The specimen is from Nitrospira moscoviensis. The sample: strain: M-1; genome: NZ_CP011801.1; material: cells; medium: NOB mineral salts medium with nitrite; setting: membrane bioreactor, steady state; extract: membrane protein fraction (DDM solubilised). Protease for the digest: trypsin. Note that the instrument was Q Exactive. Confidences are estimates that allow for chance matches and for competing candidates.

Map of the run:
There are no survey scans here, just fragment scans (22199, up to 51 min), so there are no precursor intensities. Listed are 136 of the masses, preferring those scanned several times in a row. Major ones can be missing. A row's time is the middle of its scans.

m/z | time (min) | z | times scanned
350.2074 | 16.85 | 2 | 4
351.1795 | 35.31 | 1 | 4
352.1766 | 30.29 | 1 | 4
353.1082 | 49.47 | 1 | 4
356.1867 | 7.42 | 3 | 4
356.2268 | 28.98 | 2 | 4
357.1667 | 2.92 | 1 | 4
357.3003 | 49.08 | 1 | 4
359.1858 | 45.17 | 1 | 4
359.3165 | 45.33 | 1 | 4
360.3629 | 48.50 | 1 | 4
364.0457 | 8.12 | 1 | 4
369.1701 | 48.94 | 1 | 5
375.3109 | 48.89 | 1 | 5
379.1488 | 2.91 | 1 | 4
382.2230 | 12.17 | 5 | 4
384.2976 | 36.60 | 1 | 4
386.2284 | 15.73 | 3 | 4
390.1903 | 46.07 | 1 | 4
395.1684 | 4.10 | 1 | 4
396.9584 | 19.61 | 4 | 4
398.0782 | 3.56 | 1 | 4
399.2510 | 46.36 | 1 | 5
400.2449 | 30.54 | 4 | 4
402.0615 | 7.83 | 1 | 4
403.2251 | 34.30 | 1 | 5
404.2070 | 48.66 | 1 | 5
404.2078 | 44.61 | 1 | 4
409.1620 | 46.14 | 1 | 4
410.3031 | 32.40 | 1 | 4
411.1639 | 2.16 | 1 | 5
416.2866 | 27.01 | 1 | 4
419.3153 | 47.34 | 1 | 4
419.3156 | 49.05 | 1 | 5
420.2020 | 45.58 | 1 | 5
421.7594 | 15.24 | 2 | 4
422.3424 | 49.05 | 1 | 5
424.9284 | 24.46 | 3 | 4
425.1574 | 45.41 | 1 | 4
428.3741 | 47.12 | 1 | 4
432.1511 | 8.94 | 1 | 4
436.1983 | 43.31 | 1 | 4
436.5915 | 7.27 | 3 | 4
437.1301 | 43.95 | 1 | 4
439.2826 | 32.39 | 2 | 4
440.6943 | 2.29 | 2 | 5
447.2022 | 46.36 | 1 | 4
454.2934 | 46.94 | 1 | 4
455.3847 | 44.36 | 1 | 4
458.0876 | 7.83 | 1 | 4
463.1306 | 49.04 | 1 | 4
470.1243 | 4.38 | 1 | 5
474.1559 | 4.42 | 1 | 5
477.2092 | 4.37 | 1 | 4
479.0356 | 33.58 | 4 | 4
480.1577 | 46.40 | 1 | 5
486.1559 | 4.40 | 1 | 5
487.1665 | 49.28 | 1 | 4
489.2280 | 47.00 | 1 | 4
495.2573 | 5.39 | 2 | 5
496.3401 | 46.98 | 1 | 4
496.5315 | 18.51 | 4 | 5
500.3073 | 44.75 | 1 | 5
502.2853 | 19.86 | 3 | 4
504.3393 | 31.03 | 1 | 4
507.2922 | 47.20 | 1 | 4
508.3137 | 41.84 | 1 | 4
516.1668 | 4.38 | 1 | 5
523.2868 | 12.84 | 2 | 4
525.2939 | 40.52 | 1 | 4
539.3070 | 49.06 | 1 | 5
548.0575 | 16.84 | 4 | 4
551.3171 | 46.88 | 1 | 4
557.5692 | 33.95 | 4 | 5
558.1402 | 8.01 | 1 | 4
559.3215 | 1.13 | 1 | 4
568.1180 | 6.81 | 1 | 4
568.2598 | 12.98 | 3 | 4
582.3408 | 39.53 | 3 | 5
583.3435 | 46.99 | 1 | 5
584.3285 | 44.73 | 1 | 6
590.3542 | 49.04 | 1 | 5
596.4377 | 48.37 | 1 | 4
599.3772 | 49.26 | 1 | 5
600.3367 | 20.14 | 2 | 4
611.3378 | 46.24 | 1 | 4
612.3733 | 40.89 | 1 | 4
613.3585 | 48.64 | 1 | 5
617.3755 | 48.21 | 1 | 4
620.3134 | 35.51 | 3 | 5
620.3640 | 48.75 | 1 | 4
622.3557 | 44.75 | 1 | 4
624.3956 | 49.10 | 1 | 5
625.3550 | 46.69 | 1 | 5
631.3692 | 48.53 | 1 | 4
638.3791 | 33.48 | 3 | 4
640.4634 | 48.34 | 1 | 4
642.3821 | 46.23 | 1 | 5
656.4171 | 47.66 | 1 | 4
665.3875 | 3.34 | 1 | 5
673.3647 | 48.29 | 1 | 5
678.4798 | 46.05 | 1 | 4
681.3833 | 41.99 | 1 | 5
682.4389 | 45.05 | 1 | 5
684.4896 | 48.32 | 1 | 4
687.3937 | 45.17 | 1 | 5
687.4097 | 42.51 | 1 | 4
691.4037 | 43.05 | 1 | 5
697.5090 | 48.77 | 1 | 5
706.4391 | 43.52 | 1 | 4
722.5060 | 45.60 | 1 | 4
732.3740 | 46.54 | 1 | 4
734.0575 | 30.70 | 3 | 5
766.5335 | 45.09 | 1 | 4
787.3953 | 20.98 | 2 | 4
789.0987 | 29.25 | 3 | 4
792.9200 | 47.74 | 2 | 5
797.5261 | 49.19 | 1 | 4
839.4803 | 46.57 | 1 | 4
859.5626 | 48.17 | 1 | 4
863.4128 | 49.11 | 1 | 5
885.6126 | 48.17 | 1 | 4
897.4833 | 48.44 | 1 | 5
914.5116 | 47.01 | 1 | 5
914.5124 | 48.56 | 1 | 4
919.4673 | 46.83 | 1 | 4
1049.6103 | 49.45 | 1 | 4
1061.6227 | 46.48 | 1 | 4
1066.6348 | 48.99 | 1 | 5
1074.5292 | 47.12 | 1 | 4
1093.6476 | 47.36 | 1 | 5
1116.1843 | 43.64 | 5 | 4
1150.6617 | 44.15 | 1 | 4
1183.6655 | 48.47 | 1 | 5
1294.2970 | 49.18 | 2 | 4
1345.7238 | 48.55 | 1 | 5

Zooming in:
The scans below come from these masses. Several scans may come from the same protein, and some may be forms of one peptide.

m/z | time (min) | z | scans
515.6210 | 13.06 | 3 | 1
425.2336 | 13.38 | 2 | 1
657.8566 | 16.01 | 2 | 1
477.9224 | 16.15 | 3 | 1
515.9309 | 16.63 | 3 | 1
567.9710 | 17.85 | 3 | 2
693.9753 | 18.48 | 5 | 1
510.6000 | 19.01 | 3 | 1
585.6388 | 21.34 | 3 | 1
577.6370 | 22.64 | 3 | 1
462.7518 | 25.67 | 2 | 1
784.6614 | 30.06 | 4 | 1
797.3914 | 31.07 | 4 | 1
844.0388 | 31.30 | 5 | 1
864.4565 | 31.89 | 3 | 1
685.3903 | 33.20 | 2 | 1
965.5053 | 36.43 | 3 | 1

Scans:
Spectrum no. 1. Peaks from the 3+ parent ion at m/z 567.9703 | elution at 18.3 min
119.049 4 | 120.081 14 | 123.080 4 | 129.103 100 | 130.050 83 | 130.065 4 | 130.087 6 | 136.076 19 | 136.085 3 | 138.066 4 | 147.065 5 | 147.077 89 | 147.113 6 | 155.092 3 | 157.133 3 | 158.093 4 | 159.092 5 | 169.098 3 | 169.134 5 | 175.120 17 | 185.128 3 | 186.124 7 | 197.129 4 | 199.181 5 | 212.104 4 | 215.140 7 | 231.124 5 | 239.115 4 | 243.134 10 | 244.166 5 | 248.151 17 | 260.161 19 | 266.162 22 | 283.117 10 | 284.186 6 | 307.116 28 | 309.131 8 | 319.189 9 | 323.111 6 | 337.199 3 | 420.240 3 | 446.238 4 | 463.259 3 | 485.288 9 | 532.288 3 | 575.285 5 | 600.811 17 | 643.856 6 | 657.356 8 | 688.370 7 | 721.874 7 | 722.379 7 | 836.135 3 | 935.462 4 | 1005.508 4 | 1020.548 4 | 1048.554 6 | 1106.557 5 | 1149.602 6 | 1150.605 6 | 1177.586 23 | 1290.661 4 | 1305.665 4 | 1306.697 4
Suggested sequence: HKATTLDRYNLELQ (confidence 0.90)
Ions assigned: y1 (147.077) | y1-NH3 (130.050) | b2 (266.162) | y2 (260.161) | Imm-Y (136.076) | b10^2 (600.811) | b2-H2O (248.151) | y2-NH3 (243.134) | b3-H2O (319.189) | b11^2 (657.356) | int TL (215.140) | b12^2 isotope (722.379) | b12^2 (721.874) | int TL-H2O (197.129) | b3 (337.199) | b4-H2O (420.240)

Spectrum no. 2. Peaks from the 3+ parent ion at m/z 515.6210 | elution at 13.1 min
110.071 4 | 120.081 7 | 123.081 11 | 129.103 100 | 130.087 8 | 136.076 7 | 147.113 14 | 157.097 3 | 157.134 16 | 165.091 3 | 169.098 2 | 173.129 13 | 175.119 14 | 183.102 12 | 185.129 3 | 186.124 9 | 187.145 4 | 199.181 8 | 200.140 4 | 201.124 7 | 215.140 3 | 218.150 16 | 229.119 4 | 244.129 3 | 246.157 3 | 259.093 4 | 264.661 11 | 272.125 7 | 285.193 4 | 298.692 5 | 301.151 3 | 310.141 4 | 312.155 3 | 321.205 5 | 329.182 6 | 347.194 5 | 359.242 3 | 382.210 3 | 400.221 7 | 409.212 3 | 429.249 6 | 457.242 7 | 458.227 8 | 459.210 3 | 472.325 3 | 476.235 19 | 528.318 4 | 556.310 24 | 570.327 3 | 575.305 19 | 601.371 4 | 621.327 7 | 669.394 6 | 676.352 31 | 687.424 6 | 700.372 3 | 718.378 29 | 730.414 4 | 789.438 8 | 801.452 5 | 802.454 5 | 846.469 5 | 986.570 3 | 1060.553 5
Suggested sequence: KATEQGKAEELLAR isolated at M+1 (confidence 0.90)
Ions assigned: y1 (175.119) | y7 isotope (802.454) | y7 (801.452) | b2 (200.140) | y5 (601.371) | y6 (730.414) | y4 (472.325) | y9 (986.570) | y3 (359.242) | y2 (246.157)

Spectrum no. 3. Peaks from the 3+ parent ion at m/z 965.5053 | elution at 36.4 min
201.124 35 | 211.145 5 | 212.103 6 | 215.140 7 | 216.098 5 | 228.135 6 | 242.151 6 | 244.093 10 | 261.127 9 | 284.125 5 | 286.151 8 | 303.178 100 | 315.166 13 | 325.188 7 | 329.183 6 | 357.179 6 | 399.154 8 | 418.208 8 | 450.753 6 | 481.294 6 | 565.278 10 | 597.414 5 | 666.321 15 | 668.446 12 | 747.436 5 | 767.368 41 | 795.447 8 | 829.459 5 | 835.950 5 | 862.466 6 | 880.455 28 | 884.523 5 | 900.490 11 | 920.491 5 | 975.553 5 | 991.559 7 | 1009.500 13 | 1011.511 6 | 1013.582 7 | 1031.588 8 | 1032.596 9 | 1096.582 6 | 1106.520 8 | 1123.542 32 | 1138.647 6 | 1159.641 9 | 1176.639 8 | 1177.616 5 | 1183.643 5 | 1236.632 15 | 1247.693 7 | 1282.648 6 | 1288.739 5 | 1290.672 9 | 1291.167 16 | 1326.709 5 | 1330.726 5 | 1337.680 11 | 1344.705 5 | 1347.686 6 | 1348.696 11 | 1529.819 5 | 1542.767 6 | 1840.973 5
Suggested sequence: TVNPLNRPVFGGTGFTLNEITTFDQR (confidence 0.99)
Ions assigned: y2 (303.178) | y6 (767.368) | b2 (201.124) | y9 (1123.542) | y7 (880.455) | y23^2 isotope (1291.167) | y10 (1236.632) | y5 (666.321) | y8 (1009.500) | b3 (315.166) | y11 (1337.680) | y4 (565.278) | int NE (244.093) | y23^2 (1290.672) | y2-NH3 (286.151) | b7 (795.447) | y3 (418.208) | y9-NH3 (1106.520) | int TL (215.140) | b9 (991.559) | int NPL (325.188) | int LN (228.135) | int LNE (357.179) | int NP (212.103) | b10 (1138.647) | int TLN (329.183) | y24^2 (1347.686) | int GGT (216.098) | int PL (211.145)

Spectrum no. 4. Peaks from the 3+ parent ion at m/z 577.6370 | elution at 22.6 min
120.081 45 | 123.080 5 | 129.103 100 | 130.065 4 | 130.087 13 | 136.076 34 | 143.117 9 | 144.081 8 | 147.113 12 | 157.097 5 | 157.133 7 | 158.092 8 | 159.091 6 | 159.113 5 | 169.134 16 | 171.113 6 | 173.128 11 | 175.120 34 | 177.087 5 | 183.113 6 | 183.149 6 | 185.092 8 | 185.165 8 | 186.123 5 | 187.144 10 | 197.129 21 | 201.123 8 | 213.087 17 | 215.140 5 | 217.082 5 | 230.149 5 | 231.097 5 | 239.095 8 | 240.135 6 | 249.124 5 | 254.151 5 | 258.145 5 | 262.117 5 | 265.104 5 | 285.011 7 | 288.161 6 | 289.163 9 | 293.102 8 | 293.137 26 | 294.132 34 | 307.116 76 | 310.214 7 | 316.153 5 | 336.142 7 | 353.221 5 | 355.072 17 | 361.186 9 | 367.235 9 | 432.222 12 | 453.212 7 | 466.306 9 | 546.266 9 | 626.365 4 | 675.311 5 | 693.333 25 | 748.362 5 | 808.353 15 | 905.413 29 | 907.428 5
Suggested sequence: MKPVIGVTPDFNAGER (confidence 0.99)
Ions assigned: Imm-F (120.081) | y1 (175.120) | y8 (905.413) | y6 (693.333) | y7 (808.353) | y4 (432.222) | y5 (546.266) | int PVIGV (466.306) | int PVIG (367.235) | y3 (361.186) | y1-NH3 (158.092) | int PVI (310.214) | y8^2 (453.212) | int GVT-H2O (240.135) | int GVT (258.145) | b6 (626.365)

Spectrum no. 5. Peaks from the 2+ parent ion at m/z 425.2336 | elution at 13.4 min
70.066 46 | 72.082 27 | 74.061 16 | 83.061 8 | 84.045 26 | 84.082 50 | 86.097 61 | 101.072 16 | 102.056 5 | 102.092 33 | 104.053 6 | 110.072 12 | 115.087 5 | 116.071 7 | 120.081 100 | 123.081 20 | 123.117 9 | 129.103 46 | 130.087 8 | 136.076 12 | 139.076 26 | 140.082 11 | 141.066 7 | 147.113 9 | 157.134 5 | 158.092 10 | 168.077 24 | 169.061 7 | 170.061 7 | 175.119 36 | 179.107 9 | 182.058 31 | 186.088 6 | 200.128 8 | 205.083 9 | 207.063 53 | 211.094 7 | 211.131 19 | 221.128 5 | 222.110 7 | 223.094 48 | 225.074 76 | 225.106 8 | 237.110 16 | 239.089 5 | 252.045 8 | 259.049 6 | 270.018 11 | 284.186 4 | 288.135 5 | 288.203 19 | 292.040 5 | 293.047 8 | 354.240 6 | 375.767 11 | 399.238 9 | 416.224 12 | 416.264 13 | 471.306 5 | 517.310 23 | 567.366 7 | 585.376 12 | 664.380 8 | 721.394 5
Suggested sequence: QGFTQLR (confidence 0.99)
Ions assigned: Imm-F (120.081) | Imm-L/I (86.097) | y1 (175.119) | Imm-Q-NH3 (84.045) | b2-H2O (168.077) | y4 (517.310) | y2 (288.203) | a1 (101.072) | Imm-T (74.061) | y3 (416.264) | prec-H2O^2 (416.224) | a2 (158.092) | y3-NH3 (399.238) | y5 (664.380) | b2-NH3 (169.061) | b2 (186.088) | y6 (721.394)

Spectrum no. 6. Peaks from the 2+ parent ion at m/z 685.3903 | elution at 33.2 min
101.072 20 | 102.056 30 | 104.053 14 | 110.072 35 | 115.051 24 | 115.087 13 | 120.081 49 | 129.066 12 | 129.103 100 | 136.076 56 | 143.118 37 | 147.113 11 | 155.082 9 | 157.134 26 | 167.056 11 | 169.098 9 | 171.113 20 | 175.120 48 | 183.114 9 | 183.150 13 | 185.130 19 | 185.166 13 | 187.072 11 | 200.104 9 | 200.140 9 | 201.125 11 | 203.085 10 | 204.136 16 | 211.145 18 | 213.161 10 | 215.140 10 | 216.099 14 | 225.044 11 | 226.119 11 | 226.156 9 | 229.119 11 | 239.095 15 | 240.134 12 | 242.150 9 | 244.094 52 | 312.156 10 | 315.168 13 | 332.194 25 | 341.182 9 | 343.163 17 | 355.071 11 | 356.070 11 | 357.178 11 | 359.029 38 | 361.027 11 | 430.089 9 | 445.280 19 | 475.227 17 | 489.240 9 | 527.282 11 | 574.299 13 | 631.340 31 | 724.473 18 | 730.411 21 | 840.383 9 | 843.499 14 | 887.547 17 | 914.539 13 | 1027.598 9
Suggested sequence: GGEVLALVGELGAGK (confidence 0.99)
Ions assigned: y1-H2O (129.103) | b3 (244.094) | y7 (631.340) | Imm-E (102.056) | y4 (332.194) | b2 (115.051) | y8 (730.411) | y5 (445.280) | b4 (343.163) | y2 (204.136) | y9 (843.499) | a3 (216.099) | y4-NH3 (315.168) | y10 (914.539) | int GELG (357.178) | y1 (147.113) | b6 (527.282) | int LGA (242.150)

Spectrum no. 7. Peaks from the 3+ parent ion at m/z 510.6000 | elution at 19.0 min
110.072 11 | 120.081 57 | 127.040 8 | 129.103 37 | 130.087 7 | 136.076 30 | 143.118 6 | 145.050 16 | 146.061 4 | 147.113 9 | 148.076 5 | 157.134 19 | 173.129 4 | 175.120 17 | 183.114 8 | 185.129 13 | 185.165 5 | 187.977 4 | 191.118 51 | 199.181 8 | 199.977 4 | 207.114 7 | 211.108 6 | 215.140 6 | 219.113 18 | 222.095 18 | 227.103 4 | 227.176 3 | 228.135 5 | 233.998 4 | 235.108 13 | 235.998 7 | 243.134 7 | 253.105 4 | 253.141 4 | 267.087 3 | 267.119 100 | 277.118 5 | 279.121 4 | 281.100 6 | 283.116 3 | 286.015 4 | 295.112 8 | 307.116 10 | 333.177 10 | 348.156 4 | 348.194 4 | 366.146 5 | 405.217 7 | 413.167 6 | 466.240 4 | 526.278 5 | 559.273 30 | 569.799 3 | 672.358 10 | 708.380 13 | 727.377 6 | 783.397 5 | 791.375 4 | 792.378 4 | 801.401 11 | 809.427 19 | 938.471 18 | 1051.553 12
Suggested sequence: MYAIIETGGKQYR (confidence 0.99)
Ions assigned: a2 (267.119) | Imm-Y (136.076) | y7 (809.427) | y8 (938.471) | y1 (175.120) | y6 (708.380) | y9 (1051.553) | b2 (295.112) | y7^2 (405.217) | y9^2 (526.278) | b3 (366.146) | y3 (466.240) | int YAI (348.194)

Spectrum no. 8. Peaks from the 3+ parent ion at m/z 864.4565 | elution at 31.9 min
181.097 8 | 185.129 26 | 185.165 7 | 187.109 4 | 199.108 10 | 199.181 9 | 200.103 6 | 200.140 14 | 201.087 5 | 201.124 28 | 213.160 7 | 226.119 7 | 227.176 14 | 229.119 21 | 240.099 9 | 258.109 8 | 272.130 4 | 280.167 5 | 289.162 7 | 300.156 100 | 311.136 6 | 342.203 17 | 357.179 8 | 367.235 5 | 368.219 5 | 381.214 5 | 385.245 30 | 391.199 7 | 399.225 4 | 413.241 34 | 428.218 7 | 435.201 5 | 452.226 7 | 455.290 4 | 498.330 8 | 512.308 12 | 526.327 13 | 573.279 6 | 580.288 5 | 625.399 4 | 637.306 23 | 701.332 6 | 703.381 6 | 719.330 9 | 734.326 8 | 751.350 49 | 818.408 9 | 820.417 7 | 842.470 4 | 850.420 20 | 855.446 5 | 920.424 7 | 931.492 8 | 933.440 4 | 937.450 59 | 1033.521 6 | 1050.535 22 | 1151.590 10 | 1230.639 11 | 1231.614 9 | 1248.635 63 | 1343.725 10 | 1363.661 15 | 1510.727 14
Suggested sequence: LADILVEQAKFDPTLSVNGQYNR (confidence 0.99)
Ions assigned: b3 (300.156) | y11 (1248.635) | y8 (937.450) | y6 (751.350) | b4 (413.241) | a4 (385.245) | int LS (201.124) | b2 (185.129) | y5 (637.306) | y9 (1050.535) | int DI (229.119) | y7 (850.420) | int DIL (342.203) | y12 (1363.661) | int AK (200.140) | int IL (227.176) | y13 (1510.727) | b5 (526.327) | b12 (1343.725) | int PT (199.108) | y10 (1151.590) | int EQ-H2O (240.099) | y11-NH3 (1231.614) | int IL-CO (199.181) | y6-NH3 (734.326) | int VEQ (357.179) | int PT-H2O (181.097) | a5 (498.330) | int EQ (258.109) | y3 (452.226) | y8-NH3 (920.424) | int LV-CO (185.165) | int LV (213.160) | int KFD (391.199) | int VEQA (428.218) | y2 (289.162) | int QA (200.103) | y18^2 (1033.521) | y4 (580.288) | y3-NH3 (435.201) | int PTLS (399.225) | int ILVE (455.290) | b6 (625.399) | int SV (187.109)

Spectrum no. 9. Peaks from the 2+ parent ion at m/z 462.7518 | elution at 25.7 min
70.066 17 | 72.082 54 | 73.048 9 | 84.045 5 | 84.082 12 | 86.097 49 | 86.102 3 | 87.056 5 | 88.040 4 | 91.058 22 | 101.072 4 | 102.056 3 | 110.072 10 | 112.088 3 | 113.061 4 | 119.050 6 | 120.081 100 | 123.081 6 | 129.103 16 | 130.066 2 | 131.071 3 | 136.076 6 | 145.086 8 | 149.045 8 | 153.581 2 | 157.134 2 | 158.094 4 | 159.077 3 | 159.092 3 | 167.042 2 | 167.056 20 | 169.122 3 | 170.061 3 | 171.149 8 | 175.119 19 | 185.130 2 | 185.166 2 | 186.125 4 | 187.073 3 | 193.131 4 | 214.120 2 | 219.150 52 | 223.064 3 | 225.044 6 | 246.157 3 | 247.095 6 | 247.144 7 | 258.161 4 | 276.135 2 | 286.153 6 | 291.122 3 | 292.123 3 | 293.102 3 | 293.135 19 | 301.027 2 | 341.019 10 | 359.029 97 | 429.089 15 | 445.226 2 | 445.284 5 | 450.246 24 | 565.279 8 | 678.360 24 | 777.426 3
Suggested sequence: FVLDFQR (confidence 0.99)
Ions assigned: Imm-F (120.081) | Imm-V (72.082) | a2 (219.150) | Imm-L/I (86.097) | y5 (678.360) | y3 (450.246) | y1 (175.119) | y4 (565.279) | b2 (247.144) | y2-NH3 (286.153) | Imm-Q-NH3 (84.045) | y1-NH3 (158.094) | Imm-Q (101.072) | Imm-D (88.040) | Imm-R-NH3 (112.088) | y6 (777.426) | int FQ (276.135)

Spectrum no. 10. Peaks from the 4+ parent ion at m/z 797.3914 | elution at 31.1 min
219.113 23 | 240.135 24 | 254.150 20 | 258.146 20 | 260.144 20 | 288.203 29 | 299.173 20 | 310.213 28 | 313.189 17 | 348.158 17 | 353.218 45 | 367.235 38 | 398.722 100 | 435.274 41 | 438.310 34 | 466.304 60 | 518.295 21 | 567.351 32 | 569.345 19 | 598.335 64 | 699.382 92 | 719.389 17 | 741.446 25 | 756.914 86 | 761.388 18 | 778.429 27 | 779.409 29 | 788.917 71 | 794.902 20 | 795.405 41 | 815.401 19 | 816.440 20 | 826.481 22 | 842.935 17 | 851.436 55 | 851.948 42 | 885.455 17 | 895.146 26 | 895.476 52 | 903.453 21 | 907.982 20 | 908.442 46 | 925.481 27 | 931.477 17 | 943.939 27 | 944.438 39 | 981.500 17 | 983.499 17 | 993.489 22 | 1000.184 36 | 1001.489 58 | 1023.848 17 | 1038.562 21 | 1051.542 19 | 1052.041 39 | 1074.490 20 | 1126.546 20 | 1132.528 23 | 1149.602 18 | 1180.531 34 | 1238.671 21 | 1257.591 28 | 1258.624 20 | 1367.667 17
Suggested sequence: MKPVIGVTPDFNAGERTDMGGSEPTYFLR isolated at M+1 (confidence 0.98)
Ions assigned: y6^2 (398.722) | y5 (699.382) | y4 (598.335) | int PVIGV (466.304) | y7-NH3 (908.442) | y3 (435.274) | y17^2 isotope (944.438) | int PVIG (367.235) | y21^2 (1180.531) | int KPVI (438.310) | int PVIGVT (567.351) | y6-NH3 (779.409) | y2 (288.203) | y11 (1257.591) | int PVI (310.213) | y7 (925.481) | y6-H2O (778.429) | y17^2 (943.939) | int GVT-H2O (240.135) | b8 (826.481) | b10 (1038.562) | y19^2 (1074.490) | y10 (1126.546) | int GVT (258.146) | b2 (260.144) | y14^2 (815.401) | b5 (569.345)

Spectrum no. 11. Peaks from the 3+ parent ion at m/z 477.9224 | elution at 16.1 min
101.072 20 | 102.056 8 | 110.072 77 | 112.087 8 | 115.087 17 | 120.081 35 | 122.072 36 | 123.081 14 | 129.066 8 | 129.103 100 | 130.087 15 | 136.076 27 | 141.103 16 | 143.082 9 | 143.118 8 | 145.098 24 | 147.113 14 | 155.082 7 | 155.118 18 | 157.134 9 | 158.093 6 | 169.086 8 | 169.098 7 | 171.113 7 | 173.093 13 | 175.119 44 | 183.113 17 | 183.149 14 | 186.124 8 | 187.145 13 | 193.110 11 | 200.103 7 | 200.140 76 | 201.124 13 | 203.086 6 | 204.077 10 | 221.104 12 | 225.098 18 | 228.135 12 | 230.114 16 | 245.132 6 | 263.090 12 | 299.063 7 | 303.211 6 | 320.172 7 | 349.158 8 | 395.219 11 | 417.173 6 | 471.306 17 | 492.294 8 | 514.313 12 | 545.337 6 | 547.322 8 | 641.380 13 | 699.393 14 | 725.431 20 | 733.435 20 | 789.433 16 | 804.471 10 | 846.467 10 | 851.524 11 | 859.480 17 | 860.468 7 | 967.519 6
Suggested sequence: AAQMALFGQPNKR (confidence 0.90)
Ions assigned: y1 (175.119) | Imm-F (120.081) | Imm-Q (101.072) | a2 (115.087) | y6 (699.393) | y4 (514.313) | y7 (846.467) | b2 (143.082) | Imm-R-NH3 (112.087) | y2 (303.211) | y1-NH3 (158.093)

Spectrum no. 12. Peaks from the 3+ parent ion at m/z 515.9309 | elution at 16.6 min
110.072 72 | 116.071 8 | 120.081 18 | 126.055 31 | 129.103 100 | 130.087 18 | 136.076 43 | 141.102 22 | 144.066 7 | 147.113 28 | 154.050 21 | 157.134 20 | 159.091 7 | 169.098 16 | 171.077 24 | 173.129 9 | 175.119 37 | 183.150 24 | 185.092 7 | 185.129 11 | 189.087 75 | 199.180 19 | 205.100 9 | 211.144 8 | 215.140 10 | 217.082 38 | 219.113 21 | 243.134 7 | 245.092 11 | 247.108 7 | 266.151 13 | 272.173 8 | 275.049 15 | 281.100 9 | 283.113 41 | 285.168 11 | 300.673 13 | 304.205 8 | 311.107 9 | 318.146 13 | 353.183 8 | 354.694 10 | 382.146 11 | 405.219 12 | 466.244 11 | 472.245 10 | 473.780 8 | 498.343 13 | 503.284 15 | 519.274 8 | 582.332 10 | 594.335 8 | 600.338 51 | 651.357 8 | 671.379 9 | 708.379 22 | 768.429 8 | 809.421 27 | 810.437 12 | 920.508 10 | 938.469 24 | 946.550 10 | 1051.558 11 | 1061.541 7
Compared with scan 7, the neutral mass is about 15.99 Da heavier. The peaks in common include that scan's y1, y3, y6, y7, y7^2, y8 and y9. Moved by the same mass: that scan's b2 to 311.107, b3 to 382.146.
Suggested sequence: M(ox)YAIIETGGKQYR (confidence 0.99)
Ions assigned: Imm-Y (136.076) | a2 (283.113) | y1 (175.119) | y7 (809.421) | y8 (938.469) | y6 (708.379) | b3-CH4SO (318.146) | y7^2 (405.219) | y3 (466.244) | y9 (1051.558) | b3 (382.146) | y6^2 (354.694) | b2 (311.107) | y4 (594.335) | y5 (651.357) | b2-CH4SO (247.108)
Probably mixed in: SEEPIELRTVHPAPPASTK, charge 4, m/z 515.53; its peaks: y1 (147.113) | b2 (217.082) | y5 (503.284) | y6 (600.338) | y7 (671.379) | y8 (768.429)

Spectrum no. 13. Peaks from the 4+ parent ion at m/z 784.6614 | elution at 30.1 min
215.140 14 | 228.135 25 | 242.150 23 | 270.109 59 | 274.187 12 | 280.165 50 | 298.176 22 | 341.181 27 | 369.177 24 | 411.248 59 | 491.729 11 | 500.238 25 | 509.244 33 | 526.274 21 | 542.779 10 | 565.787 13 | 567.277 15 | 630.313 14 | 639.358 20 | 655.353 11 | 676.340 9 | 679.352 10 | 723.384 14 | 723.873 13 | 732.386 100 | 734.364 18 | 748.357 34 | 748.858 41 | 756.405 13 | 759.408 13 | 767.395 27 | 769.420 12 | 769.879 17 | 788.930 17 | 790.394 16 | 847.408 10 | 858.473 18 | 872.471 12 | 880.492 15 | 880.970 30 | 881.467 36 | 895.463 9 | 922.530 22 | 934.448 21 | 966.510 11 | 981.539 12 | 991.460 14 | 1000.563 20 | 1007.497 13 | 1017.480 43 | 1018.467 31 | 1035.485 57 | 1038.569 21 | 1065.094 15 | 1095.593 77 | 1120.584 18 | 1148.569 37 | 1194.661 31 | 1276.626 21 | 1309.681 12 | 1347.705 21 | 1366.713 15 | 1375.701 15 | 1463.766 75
Suggested sequence: QYRVENGSTIQVPSLPGDVGGTIQLDHVR (confidence 0.98)
Ions assigned: y14^2 (732.386) | y10 (1095.593) | y14 (1463.766) | y3 (411.248) | int PGD (270.109) | b9 (1035.485) | int PSL-H2O (280.165) | b9-H2O (1017.480) | b10 (1148.569) | y17^2 isotope (881.467) | y4-NH3 (509.244) | y11 (1194.661) | b9-NH3 (1018.467) | y17^2 (880.970) | int QV (228.135) | int PGDV (369.177) | int IQ (242.150) | int PSL (298.176) | y9 (1038.569) | a12 (1347.705) | y4 (526.274) | b11 (1276.626) | b8 (934.448) | y5 (639.358) | a10 (1120.584) | y15^2 (788.930) | b6 (790.394) | b12 (1375.701) | int PSLPGD (567.277) | y13 (1366.713) | y7 (880.492) | y14-H2O^2 (723.384) | b11-NH3^2 (630.313) | int TI (215.140) | a9 (1007.497) | b10-H2O^2 (565.787) | y14-NH3^2 (723.873) | y2 (274.187) | y12 (1309.681) | y8 (981.539) | y12^2 (655.353) | b7 (847.408) | b12-H2O^2 (679.352) | b5 (676.340)

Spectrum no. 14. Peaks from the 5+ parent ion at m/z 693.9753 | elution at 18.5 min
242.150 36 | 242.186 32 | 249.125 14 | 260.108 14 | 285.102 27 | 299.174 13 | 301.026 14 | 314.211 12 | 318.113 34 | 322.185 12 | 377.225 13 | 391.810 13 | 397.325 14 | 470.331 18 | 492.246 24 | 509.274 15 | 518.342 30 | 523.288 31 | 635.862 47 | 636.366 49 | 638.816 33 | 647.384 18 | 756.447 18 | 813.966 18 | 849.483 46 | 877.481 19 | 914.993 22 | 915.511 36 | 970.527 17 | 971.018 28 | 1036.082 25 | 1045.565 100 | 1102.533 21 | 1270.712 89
Suggested sequence: unassigned

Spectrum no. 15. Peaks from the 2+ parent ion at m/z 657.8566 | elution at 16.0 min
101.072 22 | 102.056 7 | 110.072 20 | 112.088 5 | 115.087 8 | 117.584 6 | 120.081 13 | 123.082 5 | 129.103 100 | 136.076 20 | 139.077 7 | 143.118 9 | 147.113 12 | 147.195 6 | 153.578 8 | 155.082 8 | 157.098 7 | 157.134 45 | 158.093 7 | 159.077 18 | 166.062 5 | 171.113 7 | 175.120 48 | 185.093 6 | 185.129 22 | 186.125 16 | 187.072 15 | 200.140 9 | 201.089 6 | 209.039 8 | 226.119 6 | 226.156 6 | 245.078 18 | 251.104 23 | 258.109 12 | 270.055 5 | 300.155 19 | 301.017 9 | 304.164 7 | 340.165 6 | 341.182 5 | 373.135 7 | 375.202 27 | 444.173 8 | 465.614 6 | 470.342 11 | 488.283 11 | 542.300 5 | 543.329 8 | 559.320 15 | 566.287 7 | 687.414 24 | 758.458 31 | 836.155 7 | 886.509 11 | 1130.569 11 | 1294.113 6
Suggested sequence: ALDEQAKALAER (confidence 0.99)
Ions assigned: y1 (175.120) | a2 (157.134) | y7 (758.458) | y3 (375.202) | y6 (687.414) | Imm-Q (101.072) | b2 (185.129) | b3 (300.155) | y5 (559.320) | y4 (488.283) | y8 (886.509) | y10 (1130.569) | int DEQA (444.173) | Imm-E (102.056) | y1-NH3 (158.093) | int DEQ (373.135) | y2 (304.164) | Imm-R-NH3 (112.088) | y5-NH3 (542.300)

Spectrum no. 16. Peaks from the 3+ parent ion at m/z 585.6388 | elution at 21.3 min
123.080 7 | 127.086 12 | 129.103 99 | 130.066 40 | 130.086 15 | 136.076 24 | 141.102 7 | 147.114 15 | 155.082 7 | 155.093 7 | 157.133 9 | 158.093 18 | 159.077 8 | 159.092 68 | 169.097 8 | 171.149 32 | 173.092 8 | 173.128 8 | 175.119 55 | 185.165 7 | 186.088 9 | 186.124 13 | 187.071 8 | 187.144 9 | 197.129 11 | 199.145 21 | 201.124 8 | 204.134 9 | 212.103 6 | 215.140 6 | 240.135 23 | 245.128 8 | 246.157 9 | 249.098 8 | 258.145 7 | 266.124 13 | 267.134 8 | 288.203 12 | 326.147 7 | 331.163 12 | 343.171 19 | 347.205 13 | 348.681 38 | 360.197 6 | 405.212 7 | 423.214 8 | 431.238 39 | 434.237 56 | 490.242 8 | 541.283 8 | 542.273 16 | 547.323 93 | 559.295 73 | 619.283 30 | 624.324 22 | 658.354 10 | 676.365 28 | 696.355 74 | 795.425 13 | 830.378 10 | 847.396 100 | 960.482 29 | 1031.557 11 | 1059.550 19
Suggested sequence: RADFELDLVHQANAR (confidence 0.99)
Ions assigned: b7 (847.396) | y6 (696.355) | y5 (559.295) | y1 (175.119) | y4 (431.238) | y6^2 (348.681) | b5 (619.283) | b8 (960.482) | y11-H2O^2 (624.324) | b9 (1059.550) | b3 (343.171) | y1-NH3 (158.093) | y5-NH3 (542.273) | y7 (795.425) | int HQ (266.124) | a9 (1031.557) | y2 (246.157) | int AN (186.088) | int AD (187.071) | int AD-CO (159.077) | b4 (490.242) | b3-NH3 (326.147) | y3 (360.197)

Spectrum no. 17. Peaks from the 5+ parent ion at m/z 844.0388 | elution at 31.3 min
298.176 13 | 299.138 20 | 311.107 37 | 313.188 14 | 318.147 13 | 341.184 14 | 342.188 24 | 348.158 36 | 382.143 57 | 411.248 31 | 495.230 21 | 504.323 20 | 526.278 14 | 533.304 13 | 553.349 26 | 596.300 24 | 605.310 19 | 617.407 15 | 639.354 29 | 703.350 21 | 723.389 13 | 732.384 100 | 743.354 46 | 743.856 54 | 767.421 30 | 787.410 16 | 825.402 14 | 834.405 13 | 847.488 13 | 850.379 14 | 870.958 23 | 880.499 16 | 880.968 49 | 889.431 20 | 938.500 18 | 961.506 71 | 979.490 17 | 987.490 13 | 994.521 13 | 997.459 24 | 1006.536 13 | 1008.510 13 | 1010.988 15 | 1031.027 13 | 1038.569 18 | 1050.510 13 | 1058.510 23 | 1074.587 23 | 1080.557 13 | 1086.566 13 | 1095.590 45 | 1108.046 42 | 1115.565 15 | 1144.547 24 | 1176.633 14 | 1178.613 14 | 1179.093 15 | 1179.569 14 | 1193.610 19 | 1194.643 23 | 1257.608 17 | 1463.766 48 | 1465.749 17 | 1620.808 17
Relative to scan 13, this peptide measures about 1080.54 Da heavier. The peaks in common include scan 13's y5, y7, y9, y10, y11, y14, y14^2 and y17^2.
Suggested sequence: M(ox)YAIIETGGKQYRVEN(deam)GSTIQVPSLPGDVGGTIQLDHVR (confidence 0.80); M(ox)YAIIETGGKQYRVENGSTIQVPSLPGDVGGTIQLDHVR isolated at M+1 (confidence 0.05); none of these (confidence 0.15)
Either deamidation, or the instrument picked a heavier isotope.
Ions assigned (best match): y14^2 (732.384) | b3 (382.143) | y17^2 (880.968) | y14 (1463.766) | y10 (1095.590) | b2 (311.107) | y3 (411.248) | y6 (767.421) | y5 (639.354) | b11-NH3^2 (596.300) | y11 (1194.643) | b19^2 (1058.510) | b4 (495.230) | y9 (1038.569) | y7 (880.499) | b21^2 (1179.093) | y4 (526.278) | y11-H2O (1176.633) | b3-CH4SO (318.147) | y19^2 (994.521) | b10 (1080.557) | y14-H2O^2 (723.389) | int PSL (298.176)

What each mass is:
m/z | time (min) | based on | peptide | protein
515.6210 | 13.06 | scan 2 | KATEQGKAEELLAR isolated at M+1 | Putative Monoheme cytochrome c (A0A0K2G8I5)
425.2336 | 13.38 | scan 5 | QGFTQLR | rplU
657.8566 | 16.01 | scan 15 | ALDEQAKALAER | Putative Monoheme cytochrome c (A0A0K2G8I5)
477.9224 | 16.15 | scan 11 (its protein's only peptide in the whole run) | AAQMALFGQPNKR | top6B (rests on one peptide)
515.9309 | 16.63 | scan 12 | M(ox)YAIIETGGKQYR | rplU
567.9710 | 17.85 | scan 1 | HKATTLDRYNLELQ | Putative Outer membrane efflux protein (A0A0K2GGL0)
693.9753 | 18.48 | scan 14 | unknown | -
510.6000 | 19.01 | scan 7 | MYAIIETGGKQYR | rplU
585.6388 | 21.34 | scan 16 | RADFELDLVHQANAR | gamma-glutamyl-gamma-aminobutyrate hydrolase (A0A0K2G6R9)
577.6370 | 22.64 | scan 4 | MKPVIGVTPDFNAGER | gamma-glutamyl-gamma-aminobutyrate hydrolase (A0A0K2G6R9)
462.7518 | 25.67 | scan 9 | FVLDFQR | Putative Outer membrane efflux protein (A0A0K2GGL0)
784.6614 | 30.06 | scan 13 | QYRVENGSTIQVPSLPGDVGGTIQLDHVR | rplU
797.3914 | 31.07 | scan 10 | MKPVIGVTPDFNAGERTDMGGSEPTYFLR isolated at M+1 | gamma-glutamyl-gamma-aminobutyrate hydrolase (A0A0K2G6R9)
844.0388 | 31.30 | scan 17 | M(ox)YAIIETGGKQYRVEN(deam)GSTIQVPSLPGDVGGTIQLDHVR (uncertain) | rplU
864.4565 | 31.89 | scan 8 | LADILVEQAKFDPTLSVNGQYNR | Putative Outer membrane efflux protein (A0A0K2GGL0)
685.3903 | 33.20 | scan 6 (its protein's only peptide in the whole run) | GGEVLALVGELGAGK | tRNA threonylcarbamoyladenosine biosynthesis protein TsaE (A0A0K2GIT3) (rests on one peptide)
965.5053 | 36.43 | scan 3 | TVNPLNRPVFGGTGFTLNEITTFDQR | Putative Outer membrane efflux protein (A0A0K2GGL0)

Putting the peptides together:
- Scans 1, 3, 8 and 9: 4 peptides of Putative Outer membrane efflux protein (NITMOv2_3577, A0A0K2GGL0). These scans cover residues 72-120, 475-481 and 507-520 of its 520 residues.
- Scans 2 and 15: 2 peptides of Putative Monoheme cytochrome c (NITMOv2_0733, A0A0K2G8I5). These scans cover residues 105-118 and 121-132 of its 268 residues.
- Scans 4, 10 and 16: 3 peptides of gamma-glutamyl-gamma-aminobutyrate hydrolase (NITMOv2_0185, A0A0K2G6R9). These scans cover residues 1-29 and 94-108 of its 246 residues.
- Scans 5, 7, 12, 13 and 17: 4 peptides of Large ribosomal subunit protein bL21 (rplU, A0A0K2G982). These scans cover residues 1-39 and 91-97 of its 104 residues.